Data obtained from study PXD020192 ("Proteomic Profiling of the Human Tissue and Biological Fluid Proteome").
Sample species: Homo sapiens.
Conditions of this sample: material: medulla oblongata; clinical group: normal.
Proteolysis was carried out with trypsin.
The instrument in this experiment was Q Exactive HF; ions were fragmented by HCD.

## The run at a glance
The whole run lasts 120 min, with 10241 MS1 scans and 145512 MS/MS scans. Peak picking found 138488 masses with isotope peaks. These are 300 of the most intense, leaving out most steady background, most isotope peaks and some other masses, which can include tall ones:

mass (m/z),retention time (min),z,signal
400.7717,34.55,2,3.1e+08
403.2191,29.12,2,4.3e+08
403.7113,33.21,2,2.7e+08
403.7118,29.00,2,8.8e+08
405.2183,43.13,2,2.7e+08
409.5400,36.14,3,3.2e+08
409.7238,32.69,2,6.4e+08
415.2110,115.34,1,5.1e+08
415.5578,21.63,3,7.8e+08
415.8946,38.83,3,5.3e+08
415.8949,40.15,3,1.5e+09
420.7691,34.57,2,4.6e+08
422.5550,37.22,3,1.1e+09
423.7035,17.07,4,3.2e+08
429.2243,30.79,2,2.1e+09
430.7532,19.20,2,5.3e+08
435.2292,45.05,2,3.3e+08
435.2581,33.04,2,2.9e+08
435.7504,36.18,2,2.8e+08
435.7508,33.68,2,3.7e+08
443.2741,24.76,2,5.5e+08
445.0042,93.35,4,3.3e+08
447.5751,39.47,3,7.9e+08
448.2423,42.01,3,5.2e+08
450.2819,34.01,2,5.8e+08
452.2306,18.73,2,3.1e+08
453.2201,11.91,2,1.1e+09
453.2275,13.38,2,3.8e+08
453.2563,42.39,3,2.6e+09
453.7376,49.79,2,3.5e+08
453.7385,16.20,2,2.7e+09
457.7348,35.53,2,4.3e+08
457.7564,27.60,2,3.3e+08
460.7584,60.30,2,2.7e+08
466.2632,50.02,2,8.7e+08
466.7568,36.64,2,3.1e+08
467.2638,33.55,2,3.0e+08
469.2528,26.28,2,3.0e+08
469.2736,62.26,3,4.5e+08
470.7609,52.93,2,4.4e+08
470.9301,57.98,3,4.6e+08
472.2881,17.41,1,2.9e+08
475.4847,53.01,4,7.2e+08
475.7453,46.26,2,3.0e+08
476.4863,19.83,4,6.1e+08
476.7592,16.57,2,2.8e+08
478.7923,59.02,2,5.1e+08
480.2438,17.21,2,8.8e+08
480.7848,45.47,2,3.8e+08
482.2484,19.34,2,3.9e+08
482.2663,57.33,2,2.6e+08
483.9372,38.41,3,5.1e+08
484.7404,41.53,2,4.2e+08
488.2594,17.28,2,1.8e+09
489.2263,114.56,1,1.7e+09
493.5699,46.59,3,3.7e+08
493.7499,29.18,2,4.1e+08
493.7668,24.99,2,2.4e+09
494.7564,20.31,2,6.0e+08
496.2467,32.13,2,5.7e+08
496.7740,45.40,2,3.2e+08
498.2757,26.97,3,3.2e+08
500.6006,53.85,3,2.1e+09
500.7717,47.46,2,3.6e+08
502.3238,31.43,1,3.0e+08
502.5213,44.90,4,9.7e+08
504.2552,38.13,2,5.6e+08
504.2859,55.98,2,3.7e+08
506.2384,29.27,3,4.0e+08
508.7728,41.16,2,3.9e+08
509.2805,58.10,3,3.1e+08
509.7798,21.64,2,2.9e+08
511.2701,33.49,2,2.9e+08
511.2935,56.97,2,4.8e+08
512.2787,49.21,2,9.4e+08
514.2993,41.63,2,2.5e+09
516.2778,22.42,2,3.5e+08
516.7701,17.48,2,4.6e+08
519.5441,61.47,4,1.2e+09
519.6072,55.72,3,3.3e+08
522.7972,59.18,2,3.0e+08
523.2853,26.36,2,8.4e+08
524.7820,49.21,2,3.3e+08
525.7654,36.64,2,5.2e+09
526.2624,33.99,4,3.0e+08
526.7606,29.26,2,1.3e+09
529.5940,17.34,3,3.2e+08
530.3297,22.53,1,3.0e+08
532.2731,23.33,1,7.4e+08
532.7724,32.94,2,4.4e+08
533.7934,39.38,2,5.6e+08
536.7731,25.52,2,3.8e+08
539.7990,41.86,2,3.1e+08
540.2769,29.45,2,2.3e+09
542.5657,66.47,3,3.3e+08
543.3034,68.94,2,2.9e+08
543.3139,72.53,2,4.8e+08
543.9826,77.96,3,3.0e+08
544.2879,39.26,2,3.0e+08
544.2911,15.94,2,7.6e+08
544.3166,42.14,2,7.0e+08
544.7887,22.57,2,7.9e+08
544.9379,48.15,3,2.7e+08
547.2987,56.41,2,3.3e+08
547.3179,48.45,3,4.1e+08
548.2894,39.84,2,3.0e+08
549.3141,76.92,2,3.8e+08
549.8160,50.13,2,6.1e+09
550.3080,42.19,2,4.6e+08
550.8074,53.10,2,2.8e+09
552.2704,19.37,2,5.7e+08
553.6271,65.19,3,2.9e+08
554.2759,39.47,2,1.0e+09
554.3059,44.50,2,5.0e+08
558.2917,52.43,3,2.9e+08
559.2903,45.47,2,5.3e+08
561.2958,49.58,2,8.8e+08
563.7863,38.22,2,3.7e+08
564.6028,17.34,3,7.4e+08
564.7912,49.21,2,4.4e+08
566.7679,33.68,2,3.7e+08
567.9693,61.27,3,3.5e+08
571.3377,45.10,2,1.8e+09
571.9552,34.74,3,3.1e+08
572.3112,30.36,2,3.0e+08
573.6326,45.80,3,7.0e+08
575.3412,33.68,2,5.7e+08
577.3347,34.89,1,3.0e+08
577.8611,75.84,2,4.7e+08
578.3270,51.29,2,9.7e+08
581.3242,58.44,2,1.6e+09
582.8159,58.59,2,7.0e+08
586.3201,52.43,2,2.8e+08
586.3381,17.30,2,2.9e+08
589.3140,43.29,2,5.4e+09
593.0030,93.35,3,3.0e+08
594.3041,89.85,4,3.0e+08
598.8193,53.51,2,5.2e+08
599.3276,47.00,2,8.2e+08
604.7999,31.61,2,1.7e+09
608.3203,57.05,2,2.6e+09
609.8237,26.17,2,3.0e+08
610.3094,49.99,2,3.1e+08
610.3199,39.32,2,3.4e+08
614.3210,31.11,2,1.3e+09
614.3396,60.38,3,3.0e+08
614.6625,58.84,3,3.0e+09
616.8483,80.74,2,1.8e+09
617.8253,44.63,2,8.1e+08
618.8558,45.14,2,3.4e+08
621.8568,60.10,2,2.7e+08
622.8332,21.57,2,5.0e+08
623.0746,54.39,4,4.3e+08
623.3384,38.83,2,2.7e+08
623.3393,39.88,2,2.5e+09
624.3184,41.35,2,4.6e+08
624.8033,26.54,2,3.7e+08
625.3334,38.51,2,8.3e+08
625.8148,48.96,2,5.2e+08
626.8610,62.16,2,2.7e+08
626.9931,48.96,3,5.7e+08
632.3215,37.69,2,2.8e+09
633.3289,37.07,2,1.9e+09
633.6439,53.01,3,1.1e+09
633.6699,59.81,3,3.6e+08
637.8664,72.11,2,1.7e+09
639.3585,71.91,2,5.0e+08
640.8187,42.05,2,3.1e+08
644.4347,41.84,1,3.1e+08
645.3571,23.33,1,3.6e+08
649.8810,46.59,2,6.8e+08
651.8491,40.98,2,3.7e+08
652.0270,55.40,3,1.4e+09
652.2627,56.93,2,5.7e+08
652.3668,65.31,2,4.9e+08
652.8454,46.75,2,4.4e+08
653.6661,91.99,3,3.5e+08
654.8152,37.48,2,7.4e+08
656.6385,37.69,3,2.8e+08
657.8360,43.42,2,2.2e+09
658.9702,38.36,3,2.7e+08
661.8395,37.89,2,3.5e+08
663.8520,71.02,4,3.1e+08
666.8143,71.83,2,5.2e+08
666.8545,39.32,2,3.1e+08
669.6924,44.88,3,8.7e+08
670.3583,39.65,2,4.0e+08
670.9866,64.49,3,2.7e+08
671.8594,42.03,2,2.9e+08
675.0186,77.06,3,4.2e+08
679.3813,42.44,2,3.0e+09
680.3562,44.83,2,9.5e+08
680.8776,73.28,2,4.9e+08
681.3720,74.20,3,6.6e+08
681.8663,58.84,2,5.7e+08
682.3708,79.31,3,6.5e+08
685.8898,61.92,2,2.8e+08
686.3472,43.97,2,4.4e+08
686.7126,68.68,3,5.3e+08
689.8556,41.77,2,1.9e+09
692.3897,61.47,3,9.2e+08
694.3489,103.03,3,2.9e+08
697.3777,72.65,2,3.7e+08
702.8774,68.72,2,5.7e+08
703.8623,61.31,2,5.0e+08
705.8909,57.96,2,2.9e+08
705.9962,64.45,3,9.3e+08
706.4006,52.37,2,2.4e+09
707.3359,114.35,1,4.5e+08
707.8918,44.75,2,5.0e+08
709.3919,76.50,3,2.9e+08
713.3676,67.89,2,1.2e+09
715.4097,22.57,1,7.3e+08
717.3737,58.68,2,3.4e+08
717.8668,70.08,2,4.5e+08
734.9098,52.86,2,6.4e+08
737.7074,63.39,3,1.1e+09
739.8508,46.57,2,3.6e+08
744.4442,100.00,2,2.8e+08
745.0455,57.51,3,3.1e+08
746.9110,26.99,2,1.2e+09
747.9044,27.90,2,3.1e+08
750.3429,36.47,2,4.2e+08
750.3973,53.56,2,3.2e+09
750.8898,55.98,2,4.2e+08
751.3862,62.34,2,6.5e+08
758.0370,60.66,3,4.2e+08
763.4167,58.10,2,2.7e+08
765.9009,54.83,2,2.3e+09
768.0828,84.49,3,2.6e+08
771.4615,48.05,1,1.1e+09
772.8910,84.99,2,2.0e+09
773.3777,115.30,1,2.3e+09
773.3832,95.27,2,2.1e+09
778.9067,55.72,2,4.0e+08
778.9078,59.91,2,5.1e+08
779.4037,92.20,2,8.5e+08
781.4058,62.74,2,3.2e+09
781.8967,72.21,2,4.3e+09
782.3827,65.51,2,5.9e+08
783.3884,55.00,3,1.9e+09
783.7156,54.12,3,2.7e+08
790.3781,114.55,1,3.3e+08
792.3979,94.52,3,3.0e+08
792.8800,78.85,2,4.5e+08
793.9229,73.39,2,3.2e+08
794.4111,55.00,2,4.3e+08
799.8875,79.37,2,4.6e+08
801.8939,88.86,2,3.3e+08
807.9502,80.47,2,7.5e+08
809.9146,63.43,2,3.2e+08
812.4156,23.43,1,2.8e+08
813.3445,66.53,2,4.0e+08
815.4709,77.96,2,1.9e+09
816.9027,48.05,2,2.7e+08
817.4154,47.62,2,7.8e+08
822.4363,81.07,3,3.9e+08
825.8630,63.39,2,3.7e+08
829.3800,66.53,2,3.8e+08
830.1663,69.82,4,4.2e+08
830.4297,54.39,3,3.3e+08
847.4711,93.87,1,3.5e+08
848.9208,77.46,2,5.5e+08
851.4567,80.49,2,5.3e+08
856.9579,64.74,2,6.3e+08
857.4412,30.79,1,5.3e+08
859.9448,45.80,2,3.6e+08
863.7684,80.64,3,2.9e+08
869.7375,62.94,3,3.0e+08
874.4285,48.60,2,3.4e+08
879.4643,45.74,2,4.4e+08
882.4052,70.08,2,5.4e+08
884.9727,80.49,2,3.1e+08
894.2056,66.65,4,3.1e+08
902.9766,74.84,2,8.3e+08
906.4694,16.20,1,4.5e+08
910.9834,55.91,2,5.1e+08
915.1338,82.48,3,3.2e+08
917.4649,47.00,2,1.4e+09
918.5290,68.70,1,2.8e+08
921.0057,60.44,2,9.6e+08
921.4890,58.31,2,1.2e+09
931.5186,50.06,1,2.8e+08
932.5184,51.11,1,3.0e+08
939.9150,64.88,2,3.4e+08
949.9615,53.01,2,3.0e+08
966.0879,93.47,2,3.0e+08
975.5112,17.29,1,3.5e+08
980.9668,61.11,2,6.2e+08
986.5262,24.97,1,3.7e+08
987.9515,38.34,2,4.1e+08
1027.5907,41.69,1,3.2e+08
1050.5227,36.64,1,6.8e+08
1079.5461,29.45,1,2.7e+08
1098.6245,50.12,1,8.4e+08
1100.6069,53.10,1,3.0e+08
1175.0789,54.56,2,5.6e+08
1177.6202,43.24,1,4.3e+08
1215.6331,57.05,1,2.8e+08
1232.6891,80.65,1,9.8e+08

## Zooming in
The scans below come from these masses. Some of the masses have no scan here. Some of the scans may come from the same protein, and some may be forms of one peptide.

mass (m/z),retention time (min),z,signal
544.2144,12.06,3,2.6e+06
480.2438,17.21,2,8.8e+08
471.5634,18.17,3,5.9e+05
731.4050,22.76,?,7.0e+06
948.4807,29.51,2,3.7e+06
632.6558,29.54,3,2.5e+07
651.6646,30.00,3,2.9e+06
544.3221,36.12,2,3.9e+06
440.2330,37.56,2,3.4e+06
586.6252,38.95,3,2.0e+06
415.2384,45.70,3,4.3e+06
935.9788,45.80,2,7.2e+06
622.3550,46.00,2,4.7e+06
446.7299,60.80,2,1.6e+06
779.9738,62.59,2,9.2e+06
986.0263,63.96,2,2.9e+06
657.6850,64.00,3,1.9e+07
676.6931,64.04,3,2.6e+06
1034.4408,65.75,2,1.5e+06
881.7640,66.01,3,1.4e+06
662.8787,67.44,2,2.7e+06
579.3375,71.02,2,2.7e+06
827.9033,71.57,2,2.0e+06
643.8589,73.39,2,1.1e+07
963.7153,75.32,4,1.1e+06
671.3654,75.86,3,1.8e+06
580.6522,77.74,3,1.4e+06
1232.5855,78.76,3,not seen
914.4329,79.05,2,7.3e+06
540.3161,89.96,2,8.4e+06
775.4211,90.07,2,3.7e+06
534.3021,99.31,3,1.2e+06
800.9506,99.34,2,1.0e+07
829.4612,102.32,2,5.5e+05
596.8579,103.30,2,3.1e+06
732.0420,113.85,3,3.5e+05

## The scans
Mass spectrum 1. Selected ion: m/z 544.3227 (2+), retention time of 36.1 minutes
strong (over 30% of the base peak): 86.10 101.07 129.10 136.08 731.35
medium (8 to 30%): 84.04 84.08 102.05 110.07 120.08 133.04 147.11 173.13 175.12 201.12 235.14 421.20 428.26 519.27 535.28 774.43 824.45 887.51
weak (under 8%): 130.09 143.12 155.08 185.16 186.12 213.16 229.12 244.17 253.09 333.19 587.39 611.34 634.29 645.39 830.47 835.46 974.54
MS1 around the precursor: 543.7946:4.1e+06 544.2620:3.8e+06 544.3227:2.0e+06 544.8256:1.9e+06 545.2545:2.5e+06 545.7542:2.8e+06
Hits:
1. ISLEEQLKK	0.99
Protein: Rab GTPase-binding effector protein 1 (RABEP1, Q15276)
Interpreted peaks:
mz,ion
84.04,imm. E-H2O
84.08,imm. K-NH3
86.10,imm. L/I
101.07,imm. Q
102.05,imm. E
129.10,y1-H2O
130.09,y1-NH3
147.11,y1
173.13,a2
201.12,b2
645.39,y5
774.43,y6
887.51,y7
974.54,y8

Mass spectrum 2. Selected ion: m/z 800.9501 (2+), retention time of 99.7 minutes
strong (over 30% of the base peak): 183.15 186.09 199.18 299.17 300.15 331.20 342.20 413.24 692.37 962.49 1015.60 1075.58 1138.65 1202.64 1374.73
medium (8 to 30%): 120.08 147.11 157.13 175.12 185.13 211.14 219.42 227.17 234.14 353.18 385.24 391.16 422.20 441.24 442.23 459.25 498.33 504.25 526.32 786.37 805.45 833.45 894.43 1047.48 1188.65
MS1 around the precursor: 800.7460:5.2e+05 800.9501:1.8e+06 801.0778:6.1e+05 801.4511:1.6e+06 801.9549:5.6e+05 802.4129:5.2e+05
Hits:
1. LIDALIENFLQPSK	0.99
Protein: Glucose 1,6-bisphosphate synthase (PGM2L1, Q6PCE3)
Interpreted peaks:
mz,ion
120.08,imm. F
147.11,y1
157.13,int AL-CO
185.13,int AL
199.18,a2
227.17,b2
234.14,y2
300.15,int IDA
331.20,y3
342.20,b3
385.24,a4
391.16,int ENF
413.24,b4
441.24,y4-H2O
442.23,y4-NH3
459.25,y4
498.33,a5
504.25,int IENF
526.32,b5
833.45,y7
962.49,y8
1075.58,y9
1188.65,y10
1374.73,y12

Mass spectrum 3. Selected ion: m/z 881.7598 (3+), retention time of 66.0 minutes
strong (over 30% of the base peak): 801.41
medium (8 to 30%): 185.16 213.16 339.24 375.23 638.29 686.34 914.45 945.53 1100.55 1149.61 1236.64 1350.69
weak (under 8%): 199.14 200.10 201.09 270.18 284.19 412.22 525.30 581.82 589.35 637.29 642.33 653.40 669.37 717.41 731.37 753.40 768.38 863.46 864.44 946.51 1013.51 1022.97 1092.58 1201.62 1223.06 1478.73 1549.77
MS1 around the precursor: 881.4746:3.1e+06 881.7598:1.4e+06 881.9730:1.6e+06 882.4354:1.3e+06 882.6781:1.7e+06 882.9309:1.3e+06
Hits:
1. VVLATDPDADRLAAAELQEN[Deamidated]GC[Carbamidomethyl]WK	0.30
2. none of these	0.70
Protein: Glucose 1,6-bisphosphate synthase (PGM2L1, Q6PCE3), if the peptide is right
Interpreted peaks:
mz,ion
199.14,b2
669.37,b13++
864.44,b9-H2O
1022.97,y18++
1223.06,y22++

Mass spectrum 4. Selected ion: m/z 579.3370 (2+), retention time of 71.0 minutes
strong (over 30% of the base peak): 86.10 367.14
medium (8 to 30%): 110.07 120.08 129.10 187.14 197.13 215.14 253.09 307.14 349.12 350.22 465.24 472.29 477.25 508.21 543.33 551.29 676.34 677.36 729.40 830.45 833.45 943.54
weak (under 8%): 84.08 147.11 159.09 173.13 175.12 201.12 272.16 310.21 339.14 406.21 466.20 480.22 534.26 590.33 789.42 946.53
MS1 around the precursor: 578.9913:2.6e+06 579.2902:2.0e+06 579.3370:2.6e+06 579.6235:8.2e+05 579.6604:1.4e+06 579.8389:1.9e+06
Hits:
1. LTITWAPLSR	0.99
Protein: Contactin-1 (CNTN1, Q12860)
Interpreted peaks:
mz,ion
86.10,imm. L/I
159.09,imm. W
173.13,int LS-CO
175.12,y1
187.14,a2
197.13,b2-H2O
201.12,int LS
215.14,b2
310.21,b3-H2O
472.29,y4
543.33,y5
729.40,y6
830.45,y7
943.54,y8

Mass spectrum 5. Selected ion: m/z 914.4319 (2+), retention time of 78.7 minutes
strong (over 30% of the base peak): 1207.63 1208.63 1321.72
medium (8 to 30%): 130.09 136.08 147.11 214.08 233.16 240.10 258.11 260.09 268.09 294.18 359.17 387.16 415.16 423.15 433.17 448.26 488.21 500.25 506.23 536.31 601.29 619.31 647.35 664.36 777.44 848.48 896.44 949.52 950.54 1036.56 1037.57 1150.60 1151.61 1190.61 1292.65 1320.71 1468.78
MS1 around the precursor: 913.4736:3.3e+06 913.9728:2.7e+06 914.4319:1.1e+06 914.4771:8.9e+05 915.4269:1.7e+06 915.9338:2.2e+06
Hits:
1. [Carbamidomethyl]-SDYISDEALESLPGFK	0.35
2. none of these	0.65
Protein: Glycerophosphocholine cholinephosphodiesterase ENPP6 (ENPP6, Q6UWR7), if the peptide is right
Interpreted peaks:
mz,ion
130.09,y1-NH3
136.08,imm. Y
147.11,y1
260.09,b2
294.18,y2
423.15,b3
448.26,y4
1292.65,y12

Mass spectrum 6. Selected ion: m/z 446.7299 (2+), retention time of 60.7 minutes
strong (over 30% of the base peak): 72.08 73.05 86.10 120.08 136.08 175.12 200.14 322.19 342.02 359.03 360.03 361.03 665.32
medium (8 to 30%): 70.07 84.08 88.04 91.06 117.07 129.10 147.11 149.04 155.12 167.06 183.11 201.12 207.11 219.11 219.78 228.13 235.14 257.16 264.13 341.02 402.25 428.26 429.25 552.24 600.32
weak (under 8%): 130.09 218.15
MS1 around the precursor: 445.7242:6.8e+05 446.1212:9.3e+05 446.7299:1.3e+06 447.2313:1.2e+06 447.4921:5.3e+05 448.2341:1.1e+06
Hits:
1. NILDDFR	0.30
2. none of these	0.70
Protein: Dolichyl-diphosphooligosaccharide--protein glycosyltransferase subunit STT3B (STT3B, Q8TCJ2), if the peptide is right
Interpreted peaks:
mz,ion
86.10,imm. L/I
88.04,imm. D
120.08,imm. F
175.12,y1
200.14,a2
228.13,b2
322.19,y2
552.24,y4
665.32,y5

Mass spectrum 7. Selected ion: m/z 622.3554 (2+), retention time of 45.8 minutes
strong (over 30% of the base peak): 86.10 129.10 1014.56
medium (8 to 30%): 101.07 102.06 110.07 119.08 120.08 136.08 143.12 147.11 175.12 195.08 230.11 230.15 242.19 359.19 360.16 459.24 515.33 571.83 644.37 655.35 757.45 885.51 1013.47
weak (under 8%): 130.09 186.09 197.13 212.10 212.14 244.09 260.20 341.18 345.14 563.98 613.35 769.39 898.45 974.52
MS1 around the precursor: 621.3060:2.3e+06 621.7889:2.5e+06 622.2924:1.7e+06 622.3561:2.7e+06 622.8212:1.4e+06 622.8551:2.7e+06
Hits:
1. TKEQIENLLR	0.99
Protein: Glucose 1,6-bisphosphate synthase (PGM2L1, Q6PCE3)
Interpreted peaks:
mz,ion
86.10,imm. L/I
101.07,imm. Q
102.06,imm. E
175.12,y1
212.14,b2-H2O
230.15,b2
341.18,b3-H2O
359.19,b3
515.33,y4
571.83,y9++
613.35,p-H2O++
644.37,y5
757.45,y6
885.51,y7
1014.56,y8

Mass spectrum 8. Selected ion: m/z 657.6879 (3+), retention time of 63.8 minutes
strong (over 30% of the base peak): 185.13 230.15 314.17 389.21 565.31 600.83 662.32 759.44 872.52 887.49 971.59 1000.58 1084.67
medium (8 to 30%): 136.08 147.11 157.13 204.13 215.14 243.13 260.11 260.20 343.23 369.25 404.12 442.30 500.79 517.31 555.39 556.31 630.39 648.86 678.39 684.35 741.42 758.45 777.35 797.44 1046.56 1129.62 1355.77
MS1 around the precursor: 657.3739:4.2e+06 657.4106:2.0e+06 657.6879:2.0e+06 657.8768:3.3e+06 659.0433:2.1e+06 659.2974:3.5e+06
Hits:
1. VC[Carbamidomethyl]ENIPIVLC[Carbamidomethyl]GNKVDIK	0.90
Protein: GTP-binding nuclear protein Ran (RAN, P62826)
Interpreted peaks:
mz,ion
147.11,y1
260.11,b2
260.20,y2
678.39,y12++
1046.56,y9
1355.77,y12
Probably mixed in: TKLVLPSLISSR (2+, m/z 657.41): b2 230.15, b3 343.23, b4 442.30, y7 759.44, y8 872.52, y9 971.59, y10 1084.67

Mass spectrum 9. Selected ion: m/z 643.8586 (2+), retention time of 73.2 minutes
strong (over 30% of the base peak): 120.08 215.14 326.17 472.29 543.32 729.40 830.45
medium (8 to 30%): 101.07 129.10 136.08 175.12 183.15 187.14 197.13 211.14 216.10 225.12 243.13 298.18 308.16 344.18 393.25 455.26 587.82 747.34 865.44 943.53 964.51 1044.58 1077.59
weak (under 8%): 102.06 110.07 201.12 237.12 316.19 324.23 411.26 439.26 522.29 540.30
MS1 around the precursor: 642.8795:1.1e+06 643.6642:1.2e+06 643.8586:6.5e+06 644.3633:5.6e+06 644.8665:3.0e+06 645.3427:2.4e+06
Against scan 4, this peptide measures about 129.04 Da heavier. Shared peaks include that scan's y1, y4, y5, y6, y7 and y8. Shifted by that mass: that scan's b2 to 344.18 (b3 here).
Hits:
1. ELTITWAPLSR	0.99
Protein: Contactin-1 (CNTN1, Q12860)
Interpreted peaks:
mz,ion
102.06,a1
175.12,y1
183.15,int PL-CO
201.12,int LS
211.14,int PL
215.14,a2
225.12,b2-H2O
243.13,b2
298.18,int PLS
316.19,a3
326.17,b3-H2O
344.18,b3
439.26,b4-H2O
455.26,y4-NH3
472.29,y4
540.30,b5-H2O
543.32,y5
729.40,y6
830.45,y7
943.53,y8
1044.58,y9

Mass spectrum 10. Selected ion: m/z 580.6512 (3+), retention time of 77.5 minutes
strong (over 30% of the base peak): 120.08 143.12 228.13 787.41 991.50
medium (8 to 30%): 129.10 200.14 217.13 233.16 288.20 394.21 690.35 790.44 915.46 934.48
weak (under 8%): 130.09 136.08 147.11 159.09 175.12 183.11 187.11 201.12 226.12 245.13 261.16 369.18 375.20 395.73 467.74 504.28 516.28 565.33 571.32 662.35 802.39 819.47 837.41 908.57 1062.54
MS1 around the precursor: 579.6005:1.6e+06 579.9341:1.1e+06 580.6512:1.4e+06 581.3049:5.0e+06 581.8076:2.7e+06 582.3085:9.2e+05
Hits:
1. LFGDKEFLPQSAFLK	0.90
Protein: Lysosomal acid lipase/cholesteryl ester hydrolase (LIPA, P38571)
Interpreted peaks:
mz,ion
120.08,imm. F
129.10,y1-H2O
130.09,y1-NH3
147.11,y1
233.16,a2
261.16,b2
395.73,y7++
565.33,y5
790.44,y7
837.41,b7

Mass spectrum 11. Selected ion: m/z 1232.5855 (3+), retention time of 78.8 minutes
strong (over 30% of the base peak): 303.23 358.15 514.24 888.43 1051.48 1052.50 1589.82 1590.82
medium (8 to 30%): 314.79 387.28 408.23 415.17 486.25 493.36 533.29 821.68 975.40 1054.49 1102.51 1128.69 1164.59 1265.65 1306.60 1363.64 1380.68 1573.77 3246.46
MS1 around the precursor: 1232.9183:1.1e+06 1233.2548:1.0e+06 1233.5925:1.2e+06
Hits:
1. YGHGVSEEDKGFGPIFEEQPINTIYPEESLEGK	0.90
Protein: Contactin-1 (CNTN1, Q12860)
Interpreted peaks:
mz,ion
358.15,b3
415.17,b4
486.25,a5
514.24,b5
533.29,y5
888.43,y8
1051.48,y9
1102.51,b20++
1164.59,y10
1265.65,y11
1589.82,y14
1590.82,y14 13C

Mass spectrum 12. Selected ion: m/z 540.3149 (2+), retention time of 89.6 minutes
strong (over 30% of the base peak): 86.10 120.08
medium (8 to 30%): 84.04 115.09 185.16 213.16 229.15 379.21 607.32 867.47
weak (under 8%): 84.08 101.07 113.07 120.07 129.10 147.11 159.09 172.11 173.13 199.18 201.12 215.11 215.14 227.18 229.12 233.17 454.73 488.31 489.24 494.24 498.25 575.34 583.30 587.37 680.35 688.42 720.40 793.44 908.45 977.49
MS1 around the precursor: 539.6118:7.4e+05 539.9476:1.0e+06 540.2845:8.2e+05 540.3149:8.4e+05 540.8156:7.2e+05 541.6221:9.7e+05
Hits:
1. LVFLLDGFR	0.99
Protein: Glycerophosphocholine cholinephosphodiesterase ENPP6 (ENPP6, Q6UWR7)
Interpreted peaks:
mz,ion
86.10,imm. L/I
120.08,imm. F
185.16,a2
199.18,int LL-CO
201.12,int LD-CO
213.16,b2
227.18,int LL
229.12,int LD
379.21,y3
494.24,y4
607.32,y5
720.40,y6
867.47,y7

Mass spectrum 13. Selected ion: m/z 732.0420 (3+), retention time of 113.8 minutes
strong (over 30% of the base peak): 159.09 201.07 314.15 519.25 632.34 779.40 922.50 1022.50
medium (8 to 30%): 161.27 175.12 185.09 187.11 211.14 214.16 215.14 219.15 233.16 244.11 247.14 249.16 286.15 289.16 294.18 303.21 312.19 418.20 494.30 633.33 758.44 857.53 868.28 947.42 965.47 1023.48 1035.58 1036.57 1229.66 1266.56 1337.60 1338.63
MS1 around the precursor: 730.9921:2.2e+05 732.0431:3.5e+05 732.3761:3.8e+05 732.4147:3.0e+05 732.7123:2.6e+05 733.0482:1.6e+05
Hits:
1. FVSPLTLVADEGWFITENR	0.99
Protein: Glycerophosphocholine cholinephosphodiesterase ENPP6 (ENPP6, Q6UWR7)
Interpreted peaks:
mz,ion
159.09,imm. W
175.12,y1
185.09,int SP
187.11,int VS
211.14,int PL
215.14,int LT
219.15,a2
247.14,b2
289.16,y2
294.18,int PLT-H2O
312.19,int PLT
418.20,y3
519.25,y4
632.34,y5
758.44,b7
779.40,y6
857.53,b8
965.47,y7
1022.50,y8
1229.66,b12
1266.56,y10
1337.60,y11

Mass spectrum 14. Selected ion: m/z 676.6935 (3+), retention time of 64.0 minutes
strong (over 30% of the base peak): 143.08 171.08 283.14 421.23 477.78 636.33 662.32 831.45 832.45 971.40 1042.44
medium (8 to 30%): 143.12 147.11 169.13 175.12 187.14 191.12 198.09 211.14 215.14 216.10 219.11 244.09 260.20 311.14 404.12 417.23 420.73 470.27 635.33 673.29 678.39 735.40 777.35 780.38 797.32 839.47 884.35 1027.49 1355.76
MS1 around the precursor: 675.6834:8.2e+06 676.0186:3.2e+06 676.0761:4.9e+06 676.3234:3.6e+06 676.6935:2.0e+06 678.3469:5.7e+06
Hits:
1. [Carbamidomethyl]-VC[Carbamidomethyl]ENIPIVLC[Carbamidomethyl]GNKVDIK	0.40
2. none of these	0.60
Protein: GTP-binding nuclear protein Ran (RAN, P62826), if the peptide is right
Interpreted peaks:
mz,ion
147.11,y1
260.20,y2
673.29,b5
678.39,y12++
1355.76,y12

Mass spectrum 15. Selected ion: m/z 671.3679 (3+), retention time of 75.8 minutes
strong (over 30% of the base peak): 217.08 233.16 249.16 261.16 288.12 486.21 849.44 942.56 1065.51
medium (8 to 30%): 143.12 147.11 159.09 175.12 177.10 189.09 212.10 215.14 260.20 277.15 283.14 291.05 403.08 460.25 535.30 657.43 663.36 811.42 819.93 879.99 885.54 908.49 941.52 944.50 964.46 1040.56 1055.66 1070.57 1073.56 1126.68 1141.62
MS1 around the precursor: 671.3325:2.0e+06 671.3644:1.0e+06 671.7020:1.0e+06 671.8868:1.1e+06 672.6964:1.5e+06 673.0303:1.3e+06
Hits:
1. FLIPNASQAESK[Carbamidomethyl]VFYLK	0.25
2. FLIPNASQAE[Carbamidomethyl]SKVFYLK	0.10
3. none of these	0.65
Protein: 14-3-3 protein zeta/delta (YWHAZ, P63104), if the peptide is right
Interpreted peaks (top candidate):
mz,ion
147.11,y1
233.16,a2
260.20,y2
261.16,b2
277.15,y4-NH3++
283.14,int PNA
288.12,int AES
811.42,y14-NH3++
819.93,y14++
1141.62,y9

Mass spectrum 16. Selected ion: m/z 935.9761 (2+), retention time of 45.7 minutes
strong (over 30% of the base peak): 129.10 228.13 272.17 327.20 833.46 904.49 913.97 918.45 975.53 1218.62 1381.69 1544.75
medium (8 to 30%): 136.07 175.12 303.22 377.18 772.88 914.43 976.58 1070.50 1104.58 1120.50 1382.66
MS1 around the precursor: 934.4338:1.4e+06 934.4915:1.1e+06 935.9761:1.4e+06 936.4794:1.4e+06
Hits:
1. INVYYNEAAGNKYVPR	0.99
Protein: Tubulin beta-2A chain (TUBB2A, Q13885)
Interpreted peaks:
mz,ion
136.07,imm. Y
175.12,y1
228.13,b2
272.17,y2
327.20,b3
377.18,int NVY
772.88,y13++
833.46,y7
904.49,y8
975.53,y9
1104.58,y10
1218.62,y11
1381.69,y12
1544.75,y13

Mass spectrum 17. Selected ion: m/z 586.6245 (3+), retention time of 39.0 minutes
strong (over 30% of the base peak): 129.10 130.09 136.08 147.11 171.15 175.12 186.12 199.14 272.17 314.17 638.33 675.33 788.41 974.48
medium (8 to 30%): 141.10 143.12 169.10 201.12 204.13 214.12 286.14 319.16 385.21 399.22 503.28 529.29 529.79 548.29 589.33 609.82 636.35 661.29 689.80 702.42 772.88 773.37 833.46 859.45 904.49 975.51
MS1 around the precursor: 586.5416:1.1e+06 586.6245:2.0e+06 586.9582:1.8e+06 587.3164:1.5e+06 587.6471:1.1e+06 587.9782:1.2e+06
Against scan 16, this peptide measures about 113.09 Da lighter. Recurring here: that scan's y1, y2, y7 and y13++. Moved by the same mass: that scan's b3 to 214.12 (b2 here).
Hits:
1. NVYYNEAAGNKYVPR	0.99
Protein: Tubulin beta-2A chain (TUBB2A, Q13885)
Interpreted peaks:
mz,ion
136.08,imm. Y
175.12,y1
186.12,y3++
214.12,b2
272.17,y2
609.82,y11++
772.88,y13++
833.46,y7

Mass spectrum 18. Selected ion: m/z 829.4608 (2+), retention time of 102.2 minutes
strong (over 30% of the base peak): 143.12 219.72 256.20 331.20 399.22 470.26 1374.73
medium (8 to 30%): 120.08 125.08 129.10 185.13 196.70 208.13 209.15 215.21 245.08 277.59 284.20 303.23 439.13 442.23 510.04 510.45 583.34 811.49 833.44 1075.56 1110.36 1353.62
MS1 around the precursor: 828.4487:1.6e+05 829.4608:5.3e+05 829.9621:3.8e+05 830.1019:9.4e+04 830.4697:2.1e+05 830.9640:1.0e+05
Hits:
1. [Carbamidomethyl]-LIDALIENFLQPSK	0.35
2. none of these	0.65
Protein: Glucose 1,6-bisphosphate synthase (PGM2L1, Q6PCE3), if the peptide is right
Interpreted peaks:
mz,ion
120.08,imm. F
129.10,y1-H2O
143.12,a1
185.13,int AL
256.20,a2
284.20,b2
331.20,y3
399.22,b3
442.23,y4-NH3
470.26,b4
583.34,b5
833.44,y7
1075.56,y9
1374.73,y12

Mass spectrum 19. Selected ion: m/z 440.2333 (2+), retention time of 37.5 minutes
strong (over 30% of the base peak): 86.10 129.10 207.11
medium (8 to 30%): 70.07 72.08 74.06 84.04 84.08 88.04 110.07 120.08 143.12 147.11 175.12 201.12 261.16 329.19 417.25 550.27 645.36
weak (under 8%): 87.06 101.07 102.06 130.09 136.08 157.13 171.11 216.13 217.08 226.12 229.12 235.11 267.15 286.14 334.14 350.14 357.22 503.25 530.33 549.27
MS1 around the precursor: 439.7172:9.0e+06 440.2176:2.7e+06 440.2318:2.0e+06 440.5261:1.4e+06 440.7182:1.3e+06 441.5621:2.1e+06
Hits:
1. SFDIGVNK	0.99
Protein: Glycerophosphocholine cholinephosphodiesterase ENPP6 (ENPP6, Q6UWR7)
Interpreted peaks:
mz,ion
72.08,imm. V
84.08,imm. K-NH3
86.10,imm. L/I
87.06,imm. N
88.04,imm. D
120.08,imm. F
129.10,y1-H2O
130.09,y1-NH3
143.12,int IG-CO
147.11,y1
171.11,int IG
201.12,int DI-CO
207.11,a2
229.12,int DI
235.11,b2
261.16,y2
286.14,int DIG
350.14,b3
417.25,y4
530.33,y5
645.36,y6

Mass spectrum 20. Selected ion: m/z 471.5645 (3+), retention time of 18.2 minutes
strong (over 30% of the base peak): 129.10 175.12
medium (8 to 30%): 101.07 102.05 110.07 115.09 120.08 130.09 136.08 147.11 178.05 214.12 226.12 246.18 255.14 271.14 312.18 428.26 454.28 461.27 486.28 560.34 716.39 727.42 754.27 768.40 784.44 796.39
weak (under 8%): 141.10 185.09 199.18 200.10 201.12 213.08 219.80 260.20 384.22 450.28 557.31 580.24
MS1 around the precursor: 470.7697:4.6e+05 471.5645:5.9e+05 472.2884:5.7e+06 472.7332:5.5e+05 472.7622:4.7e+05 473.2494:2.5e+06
Hits:
1. [Carbamidomethyl]-AHSDGGDGVVSQVK	0.35
2. none of these	0.65
Protein: Contactin-1 (CNTN1, Q12860), if the peptide is right
Interpreted peaks:
mz,ion
101.07,a1
110.07,imm. H
129.10,y1-H2O
130.09,y1-NH3
147.11,y1
246.18,y2
461.27,y4
560.34,y5
754.27,b8

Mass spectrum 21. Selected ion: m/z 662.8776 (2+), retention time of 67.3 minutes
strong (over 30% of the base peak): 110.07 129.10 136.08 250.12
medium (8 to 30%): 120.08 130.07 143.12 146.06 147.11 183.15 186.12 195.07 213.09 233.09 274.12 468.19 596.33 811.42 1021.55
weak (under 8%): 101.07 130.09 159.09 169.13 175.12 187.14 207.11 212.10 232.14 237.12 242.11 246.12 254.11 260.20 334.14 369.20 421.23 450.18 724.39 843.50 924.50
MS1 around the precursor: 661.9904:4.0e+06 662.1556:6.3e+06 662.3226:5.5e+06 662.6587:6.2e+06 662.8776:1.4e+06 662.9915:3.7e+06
Hits:
1. GIDPVINQIIDK	0.60
2. none of these	0.40
Protein: Glypican-5 (GPC5, P78333), if the peptide is right
Interpreted peaks:
mz,ion
101.07,imm. Q
129.10,y1-H2O
130.09,y1-NH3
143.12,a2
147.11,y1
843.50,y7

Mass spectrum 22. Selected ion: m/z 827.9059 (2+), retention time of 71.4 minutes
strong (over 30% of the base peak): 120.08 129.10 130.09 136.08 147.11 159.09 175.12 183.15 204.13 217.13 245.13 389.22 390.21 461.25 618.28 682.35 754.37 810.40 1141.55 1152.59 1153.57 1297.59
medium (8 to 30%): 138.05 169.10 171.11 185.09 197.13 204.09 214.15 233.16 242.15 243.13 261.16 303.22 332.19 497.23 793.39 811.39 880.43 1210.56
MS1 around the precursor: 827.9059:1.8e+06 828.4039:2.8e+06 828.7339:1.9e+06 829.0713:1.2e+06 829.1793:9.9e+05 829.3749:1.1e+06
Hits:
1. FPLSC[Carbamidomethyl]AVQQYAWGK	0.99
Protein: Mannose-6-phosphate isomerase (MPI, P34949)
Interpreted peaks:
mz,ion
120.08,imm. F
129.10,y1-H2O
130.09,y1-NH3
136.08,imm. Y
147.11,y1
159.09,imm. W
171.11,int AV
204.13,y2
217.13,a2
245.13,b2
390.21,y3
461.25,y4
754.37,y13++
880.43,y7
1210.56,y10
1297.59,y11

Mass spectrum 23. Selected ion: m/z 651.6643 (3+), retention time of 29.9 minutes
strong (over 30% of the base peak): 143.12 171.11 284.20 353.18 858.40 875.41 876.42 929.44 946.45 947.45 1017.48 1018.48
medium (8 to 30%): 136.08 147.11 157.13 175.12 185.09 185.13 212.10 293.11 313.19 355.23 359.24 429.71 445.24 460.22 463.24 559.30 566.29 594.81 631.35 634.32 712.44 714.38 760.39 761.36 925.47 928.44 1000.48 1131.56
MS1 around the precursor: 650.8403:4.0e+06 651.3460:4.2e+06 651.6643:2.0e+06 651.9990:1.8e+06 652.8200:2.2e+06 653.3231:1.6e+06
Hits:
1. [Carbamidomethyl]-IKTDGAAPNVAPSDVGGGGGR	0.35
2. none of these	0.65
Protein: Contactin-1 (CNTN1, Q12860), if the peptide is right
Interpreted peaks:
mz,ion
143.12,a1
171.11,b1
175.12,y1
429.71,y10++
460.22,y6
463.24,b9++
559.30,y7
566.29,int PNVAPS
714.38,b7
858.40,y10
925.47,b9
929.44,y11

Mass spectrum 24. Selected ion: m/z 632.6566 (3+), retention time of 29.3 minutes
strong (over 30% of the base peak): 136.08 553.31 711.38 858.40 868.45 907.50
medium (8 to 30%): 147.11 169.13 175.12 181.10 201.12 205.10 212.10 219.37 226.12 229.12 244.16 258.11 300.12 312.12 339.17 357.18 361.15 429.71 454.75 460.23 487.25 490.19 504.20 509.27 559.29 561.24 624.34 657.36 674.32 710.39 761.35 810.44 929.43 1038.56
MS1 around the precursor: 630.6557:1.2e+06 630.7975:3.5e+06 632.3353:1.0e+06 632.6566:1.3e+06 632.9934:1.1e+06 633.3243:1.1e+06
Hits:
1. IKTDGAAPNVAPSDVGGGGGR	0.90
Protein: Contactin-1 (CNTN1, Q12860)
Interpreted peaks:
mz,ion
175.12,y1
300.12,int PSD
429.71,y10++
460.23,y6
559.29,y7
657.36,b7
674.32,y8
761.35,y9
858.40,y10
868.45,b9
929.43,y11
1038.56,b11
Probably mixed in: LDQPVSAPPSPR (2+, m/z 632.34): b2 229.12, b3 357.18, y5 553.31, y7 711.38, y9 907.50

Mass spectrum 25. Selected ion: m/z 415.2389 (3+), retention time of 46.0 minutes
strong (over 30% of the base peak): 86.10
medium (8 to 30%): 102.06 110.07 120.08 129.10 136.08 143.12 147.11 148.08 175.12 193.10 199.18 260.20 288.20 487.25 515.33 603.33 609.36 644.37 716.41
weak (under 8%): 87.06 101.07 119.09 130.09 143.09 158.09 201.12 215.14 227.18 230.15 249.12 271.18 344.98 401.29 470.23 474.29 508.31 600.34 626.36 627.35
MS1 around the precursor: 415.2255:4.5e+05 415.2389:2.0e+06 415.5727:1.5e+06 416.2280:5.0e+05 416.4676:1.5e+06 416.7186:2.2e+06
The same neutral mass as scan 7, in a different charge state and at about the same time. Shared peaks include scan 7's b2, y1, y4 and y5.
Hits:
1. TKEQIENLLR	0.99
Protein: Glucose 1,6-bisphosphate synthase (PGM2L1, Q6PCE3)
Interpreted peaks:
mz,ion
86.10,imm. L/I
87.06,imm. N
101.07,imm. Q
102.06,imm. E
158.09,y1-NH3
175.12,y1
199.18,int LL-CO
227.18,int LL
230.15,b2
271.18,y2-NH3
288.20,y2
401.29,y3
470.23,b4-NH3
487.25,b4
515.33,y4
600.34,b5
626.36,y5-H2O
644.37,y5

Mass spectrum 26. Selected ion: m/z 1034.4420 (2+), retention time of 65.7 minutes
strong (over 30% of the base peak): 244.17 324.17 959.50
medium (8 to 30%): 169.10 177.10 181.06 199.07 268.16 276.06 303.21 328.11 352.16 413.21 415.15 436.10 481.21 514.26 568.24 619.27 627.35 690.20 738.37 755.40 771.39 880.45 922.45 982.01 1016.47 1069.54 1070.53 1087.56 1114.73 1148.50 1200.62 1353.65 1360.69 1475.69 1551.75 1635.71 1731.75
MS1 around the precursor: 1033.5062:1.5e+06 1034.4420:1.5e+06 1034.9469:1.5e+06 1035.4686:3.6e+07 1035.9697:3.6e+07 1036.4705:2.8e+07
Hits:
1. ESESC[Carbamidomethyl]DC[Carbamidomethyl]LQGFQLTHSLG	0.99
Protein: Tubulin beta-2A chain (TUBB2A, Q13885) (or a close relative)
Interpreted peaks:
mz,ion
199.07,b2-H2O
276.06,int C[Carbamidomethyl]D
328.11,b3-H2O
413.21,y4
415.15,b4-H2O
436.10,int C[Carbamidomethyl]DC[Carbamidomethyl]
514.26,y5
627.35,y6
690.20,b6-H2O
738.37,y7-NH3
755.40,y7
959.50,y9
1069.54,y10-H2O
1070.53,y10-NH3
1087.56,y10
1200.62,y11
1360.69,y12
1475.69,y13
1635.71,y14

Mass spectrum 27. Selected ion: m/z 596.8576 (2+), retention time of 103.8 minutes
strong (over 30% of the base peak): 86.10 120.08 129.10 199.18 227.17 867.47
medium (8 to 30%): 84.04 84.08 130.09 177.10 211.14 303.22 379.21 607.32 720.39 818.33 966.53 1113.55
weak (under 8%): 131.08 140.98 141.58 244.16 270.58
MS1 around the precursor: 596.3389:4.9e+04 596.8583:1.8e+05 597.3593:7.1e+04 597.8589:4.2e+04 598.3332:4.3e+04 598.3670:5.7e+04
Against scan 12, this peptide measures about 113.09 Da heavier. The peaks in common include that scan's y3, y5, y6 and y7.
Hits:
1. LLVFLLDGFR	0.99
Protein: Glycerophosphocholine cholinephosphodiesterase ENPP6 (ENPP6, Q6UWR7)
Interpreted peaks:
mz,ion
86.10,imm. L/I
120.08,imm. F
199.18,a2
227.17,b2
379.21,y3
607.32,y5
720.39,y6
867.47,y7
966.53,y8

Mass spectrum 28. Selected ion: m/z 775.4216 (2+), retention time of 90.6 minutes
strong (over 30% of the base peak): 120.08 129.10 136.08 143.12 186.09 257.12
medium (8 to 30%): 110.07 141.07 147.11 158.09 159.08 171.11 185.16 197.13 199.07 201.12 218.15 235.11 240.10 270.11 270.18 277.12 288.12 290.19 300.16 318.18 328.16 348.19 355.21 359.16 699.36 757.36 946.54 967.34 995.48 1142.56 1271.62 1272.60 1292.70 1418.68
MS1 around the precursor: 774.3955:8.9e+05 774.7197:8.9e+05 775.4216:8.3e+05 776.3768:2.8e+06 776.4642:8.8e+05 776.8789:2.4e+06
Hits:
1. NAAAFQETLETLIK isolated at M+1	0.75
2. none of these	0.25
Protein: Glypican-5 (GPC5, P78333), if the peptide is right
Interpreted peaks:
mz,ion
120.08,imm. F
129.10,y1-H2O
147.11,y1
158.09,a2
186.09,b2
240.10,b3-NH3
257.12,b3
328.16,b4
359.16,int QET
946.54,y8
1271.62,b12-H2O
1272.60,b12-NH3
1292.70,y11

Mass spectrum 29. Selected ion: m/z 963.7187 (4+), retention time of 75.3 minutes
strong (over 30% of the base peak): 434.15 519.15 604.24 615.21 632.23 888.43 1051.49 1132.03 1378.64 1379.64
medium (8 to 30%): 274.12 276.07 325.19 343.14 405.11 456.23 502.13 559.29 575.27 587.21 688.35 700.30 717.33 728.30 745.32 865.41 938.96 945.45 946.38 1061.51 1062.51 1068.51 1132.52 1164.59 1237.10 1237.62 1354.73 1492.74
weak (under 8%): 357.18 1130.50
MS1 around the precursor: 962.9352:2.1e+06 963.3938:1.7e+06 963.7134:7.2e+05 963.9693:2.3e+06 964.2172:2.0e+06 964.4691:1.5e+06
Against scan 11, this peptide measures about 156.11 Da heavier. The peaks in common include that scan's y8, y9 and y10.
Hits:
1. RYGHGVSEEDKGFGPIFEEQPINTIYPEESLEGK	0.90
Protein: Contactin-1 (CNTN1, Q12860)
Interpreted peaks:
mz,ion
325.19,int PIN
865.41,b16++
888.43,y8
938.96,b17++
1051.49,y9
1061.51,y28+++
1130.50,b10
1132.03,b20++
1164.59,y10
1237.10,b22++
1379.64,y12
1492.74,y13

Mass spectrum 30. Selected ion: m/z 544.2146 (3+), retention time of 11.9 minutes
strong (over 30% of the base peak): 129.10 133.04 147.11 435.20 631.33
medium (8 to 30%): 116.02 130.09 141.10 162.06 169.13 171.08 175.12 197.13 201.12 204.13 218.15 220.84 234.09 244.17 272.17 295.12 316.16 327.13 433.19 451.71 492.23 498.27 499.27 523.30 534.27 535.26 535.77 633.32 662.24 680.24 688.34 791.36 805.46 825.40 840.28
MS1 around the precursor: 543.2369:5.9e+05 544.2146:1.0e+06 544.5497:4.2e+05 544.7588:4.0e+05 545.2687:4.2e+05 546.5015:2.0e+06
Hits:
1. [Carbamidomethyl]-KSC[Carbamidomethyl]C[Carbamidomethyl]SC[Carbamidomethyl]C[Carbamidomethyl]PVGC[Carbamidomethyl]AK	0.70
2. none of these	0.30
Protein: Metallothionein-2 (MT2A, P02795) (or a close relative), if the peptide is right
Interpreted peaks:
mz,ion
129.10,y1-H2O
130.09,y1-NH3
133.04,imm. C(cam)
147.11,y1
201.12,y2-NH3
218.15,y2
316.16,y6++
433.19,b3
435.20,y4
534.27,y5
631.33,y6
662.24,b5-H2O
680.24,b5
791.36,y7
840.28,b6

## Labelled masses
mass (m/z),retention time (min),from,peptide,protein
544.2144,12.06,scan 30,[Carbamidomethyl]-KSC[Carbamidomethyl]C[Carbamidomethyl]SC[Carbamidomethyl]C[Carbamidomethyl]PVGC[Carbamidomethyl]AK (uncertain),"MT2A (or a close relative), if the peptide is right"
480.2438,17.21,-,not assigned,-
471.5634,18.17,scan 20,[Carbamidomethyl]-AHSDGGDGVVSQVK (only a guess),"CNTN1, if the peptide is right"
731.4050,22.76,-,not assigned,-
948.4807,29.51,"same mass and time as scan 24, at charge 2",IKTDGAAPNVAPSDVGGGGGR,CNTN1
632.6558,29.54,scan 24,IKTDGAAPNVAPSDVGGGGGR,CNTN1
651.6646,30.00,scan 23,[Carbamidomethyl]-IKTDGAAPNVAPSDVGGGGGR (only a guess),"CNTN1, if the peptide is right"
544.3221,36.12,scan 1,ISLEEQLKK,RABEP1
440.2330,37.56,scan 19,SFDIGVNK,ENPP6
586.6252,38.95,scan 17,NVYYNEAAGNKYVPR,TUBB2A
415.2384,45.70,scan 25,TKEQIENLLR,PGM2L1
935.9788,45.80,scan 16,INVYYNEAAGNKYVPR,TUBB2A
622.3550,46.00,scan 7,TKEQIENLLR,PGM2L1
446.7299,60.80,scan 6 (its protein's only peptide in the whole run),NILDDFR (only a guess),"STT3B, if the peptide is right (rests on one peptide)"
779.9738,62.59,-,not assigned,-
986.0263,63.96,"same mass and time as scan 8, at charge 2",VC[Carbamidomethyl]ENIPIVLC[Carbamidomethyl]GNKVDIK,RAN
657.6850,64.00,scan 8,VC[Carbamidomethyl]ENIPIVLC[Carbamidomethyl]GNKVDIK,RAN
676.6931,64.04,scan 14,[Carbamidomethyl]-VC[Carbamidomethyl]ENIPIVLC[Carbamidomethyl]GNKVDIK (only a guess),"RAN, if the peptide is right"
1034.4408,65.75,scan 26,ESESC[Carbamidomethyl]DC[Carbamidomethyl]LQGFQLTHSLG,TUBB2A (or a close relative)
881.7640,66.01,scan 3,VVLATDPDADRLAAAELQEN[Deamidated]GC[Carbamidomethyl]WK (only a guess),"PGM2L1, if the peptide is right"
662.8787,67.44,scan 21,GIDPVINQIIDK (uncertain),"GPC5, if the peptide is right"
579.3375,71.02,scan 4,LTITWAPLSR,CNTN1
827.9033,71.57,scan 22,FPLSC[Carbamidomethyl]AVQQYAWGK,MPI
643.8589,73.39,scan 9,ELTITWAPLSR,CNTN1
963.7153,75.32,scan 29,RYGHGVSEEDKGFGPIFEEQPINTIYPEESLEGK,CNTN1
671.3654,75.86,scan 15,FLIPNASQAESK[Carbamidomethyl]VFYLK (only a guess),"YWHAZ, if the peptide is right"
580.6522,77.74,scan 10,LFGDKEFLPQSAFLK,LIPA
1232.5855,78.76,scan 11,YGHGVSEEDKGFGPIFEEQPINTIYPEESLEGK,CNTN1
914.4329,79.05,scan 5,[Carbamidomethyl]-SDYISDEALESLPGFK (only a guess),"ENPP6, if the peptide is right"
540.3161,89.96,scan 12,LVFLLDGFR,ENPP6
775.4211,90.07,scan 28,NAAAFQETLETLIK isolated at M+1 (uncertain),"GPC5, if the peptide is right"
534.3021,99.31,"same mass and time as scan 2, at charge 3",LIDALIENFLQPSK,PGM2L1
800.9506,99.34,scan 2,LIDALIENFLQPSK,PGM2L1
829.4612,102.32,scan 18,[Carbamidomethyl]-LIDALIENFLQPSK (only a guess),"PGM2L1, if the peptide is right"
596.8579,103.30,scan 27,LLVFLLDGFR,ENPP6
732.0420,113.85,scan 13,FVSPLTLVADEGWFITENR,ENPP6

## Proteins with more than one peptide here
- Scans 2, 7 and 25: 2 peptides of Glucose 1,6-bisphosphate synthase (PGM2L1, Q6PCE3). These scans cover residues 41-50 and 601-614 of its 622 residues. Scans 3 and 18 may belong here too.
- Scans 4, 9, 11, 24 and 29: 5 peptides of Contactin-1 (CNTN1, Q12860). These scans cover residues 27-60, 699-719 and 722-732 of its 1018 residues. Scans 20 and 23 may belong here too.
- Scans 12, 13, 19 and 27: 4 peptides of Glycerophosphocholine cholinephosphodiesterase ENPP6 (ENPP6, Q6UWR7). These scans cover residues 26-35, 102-109 and 315-333 of its 440 residues. Scan 5 may belong here too.
- Scans 16, 17 and 26: 3 peptides of Tubulin beta-2A chain (TUBB2A, Q13885). These scans cover residues 47-62 and 123-140 of its 445 residues. 1 of the peptides could also come from a close relative.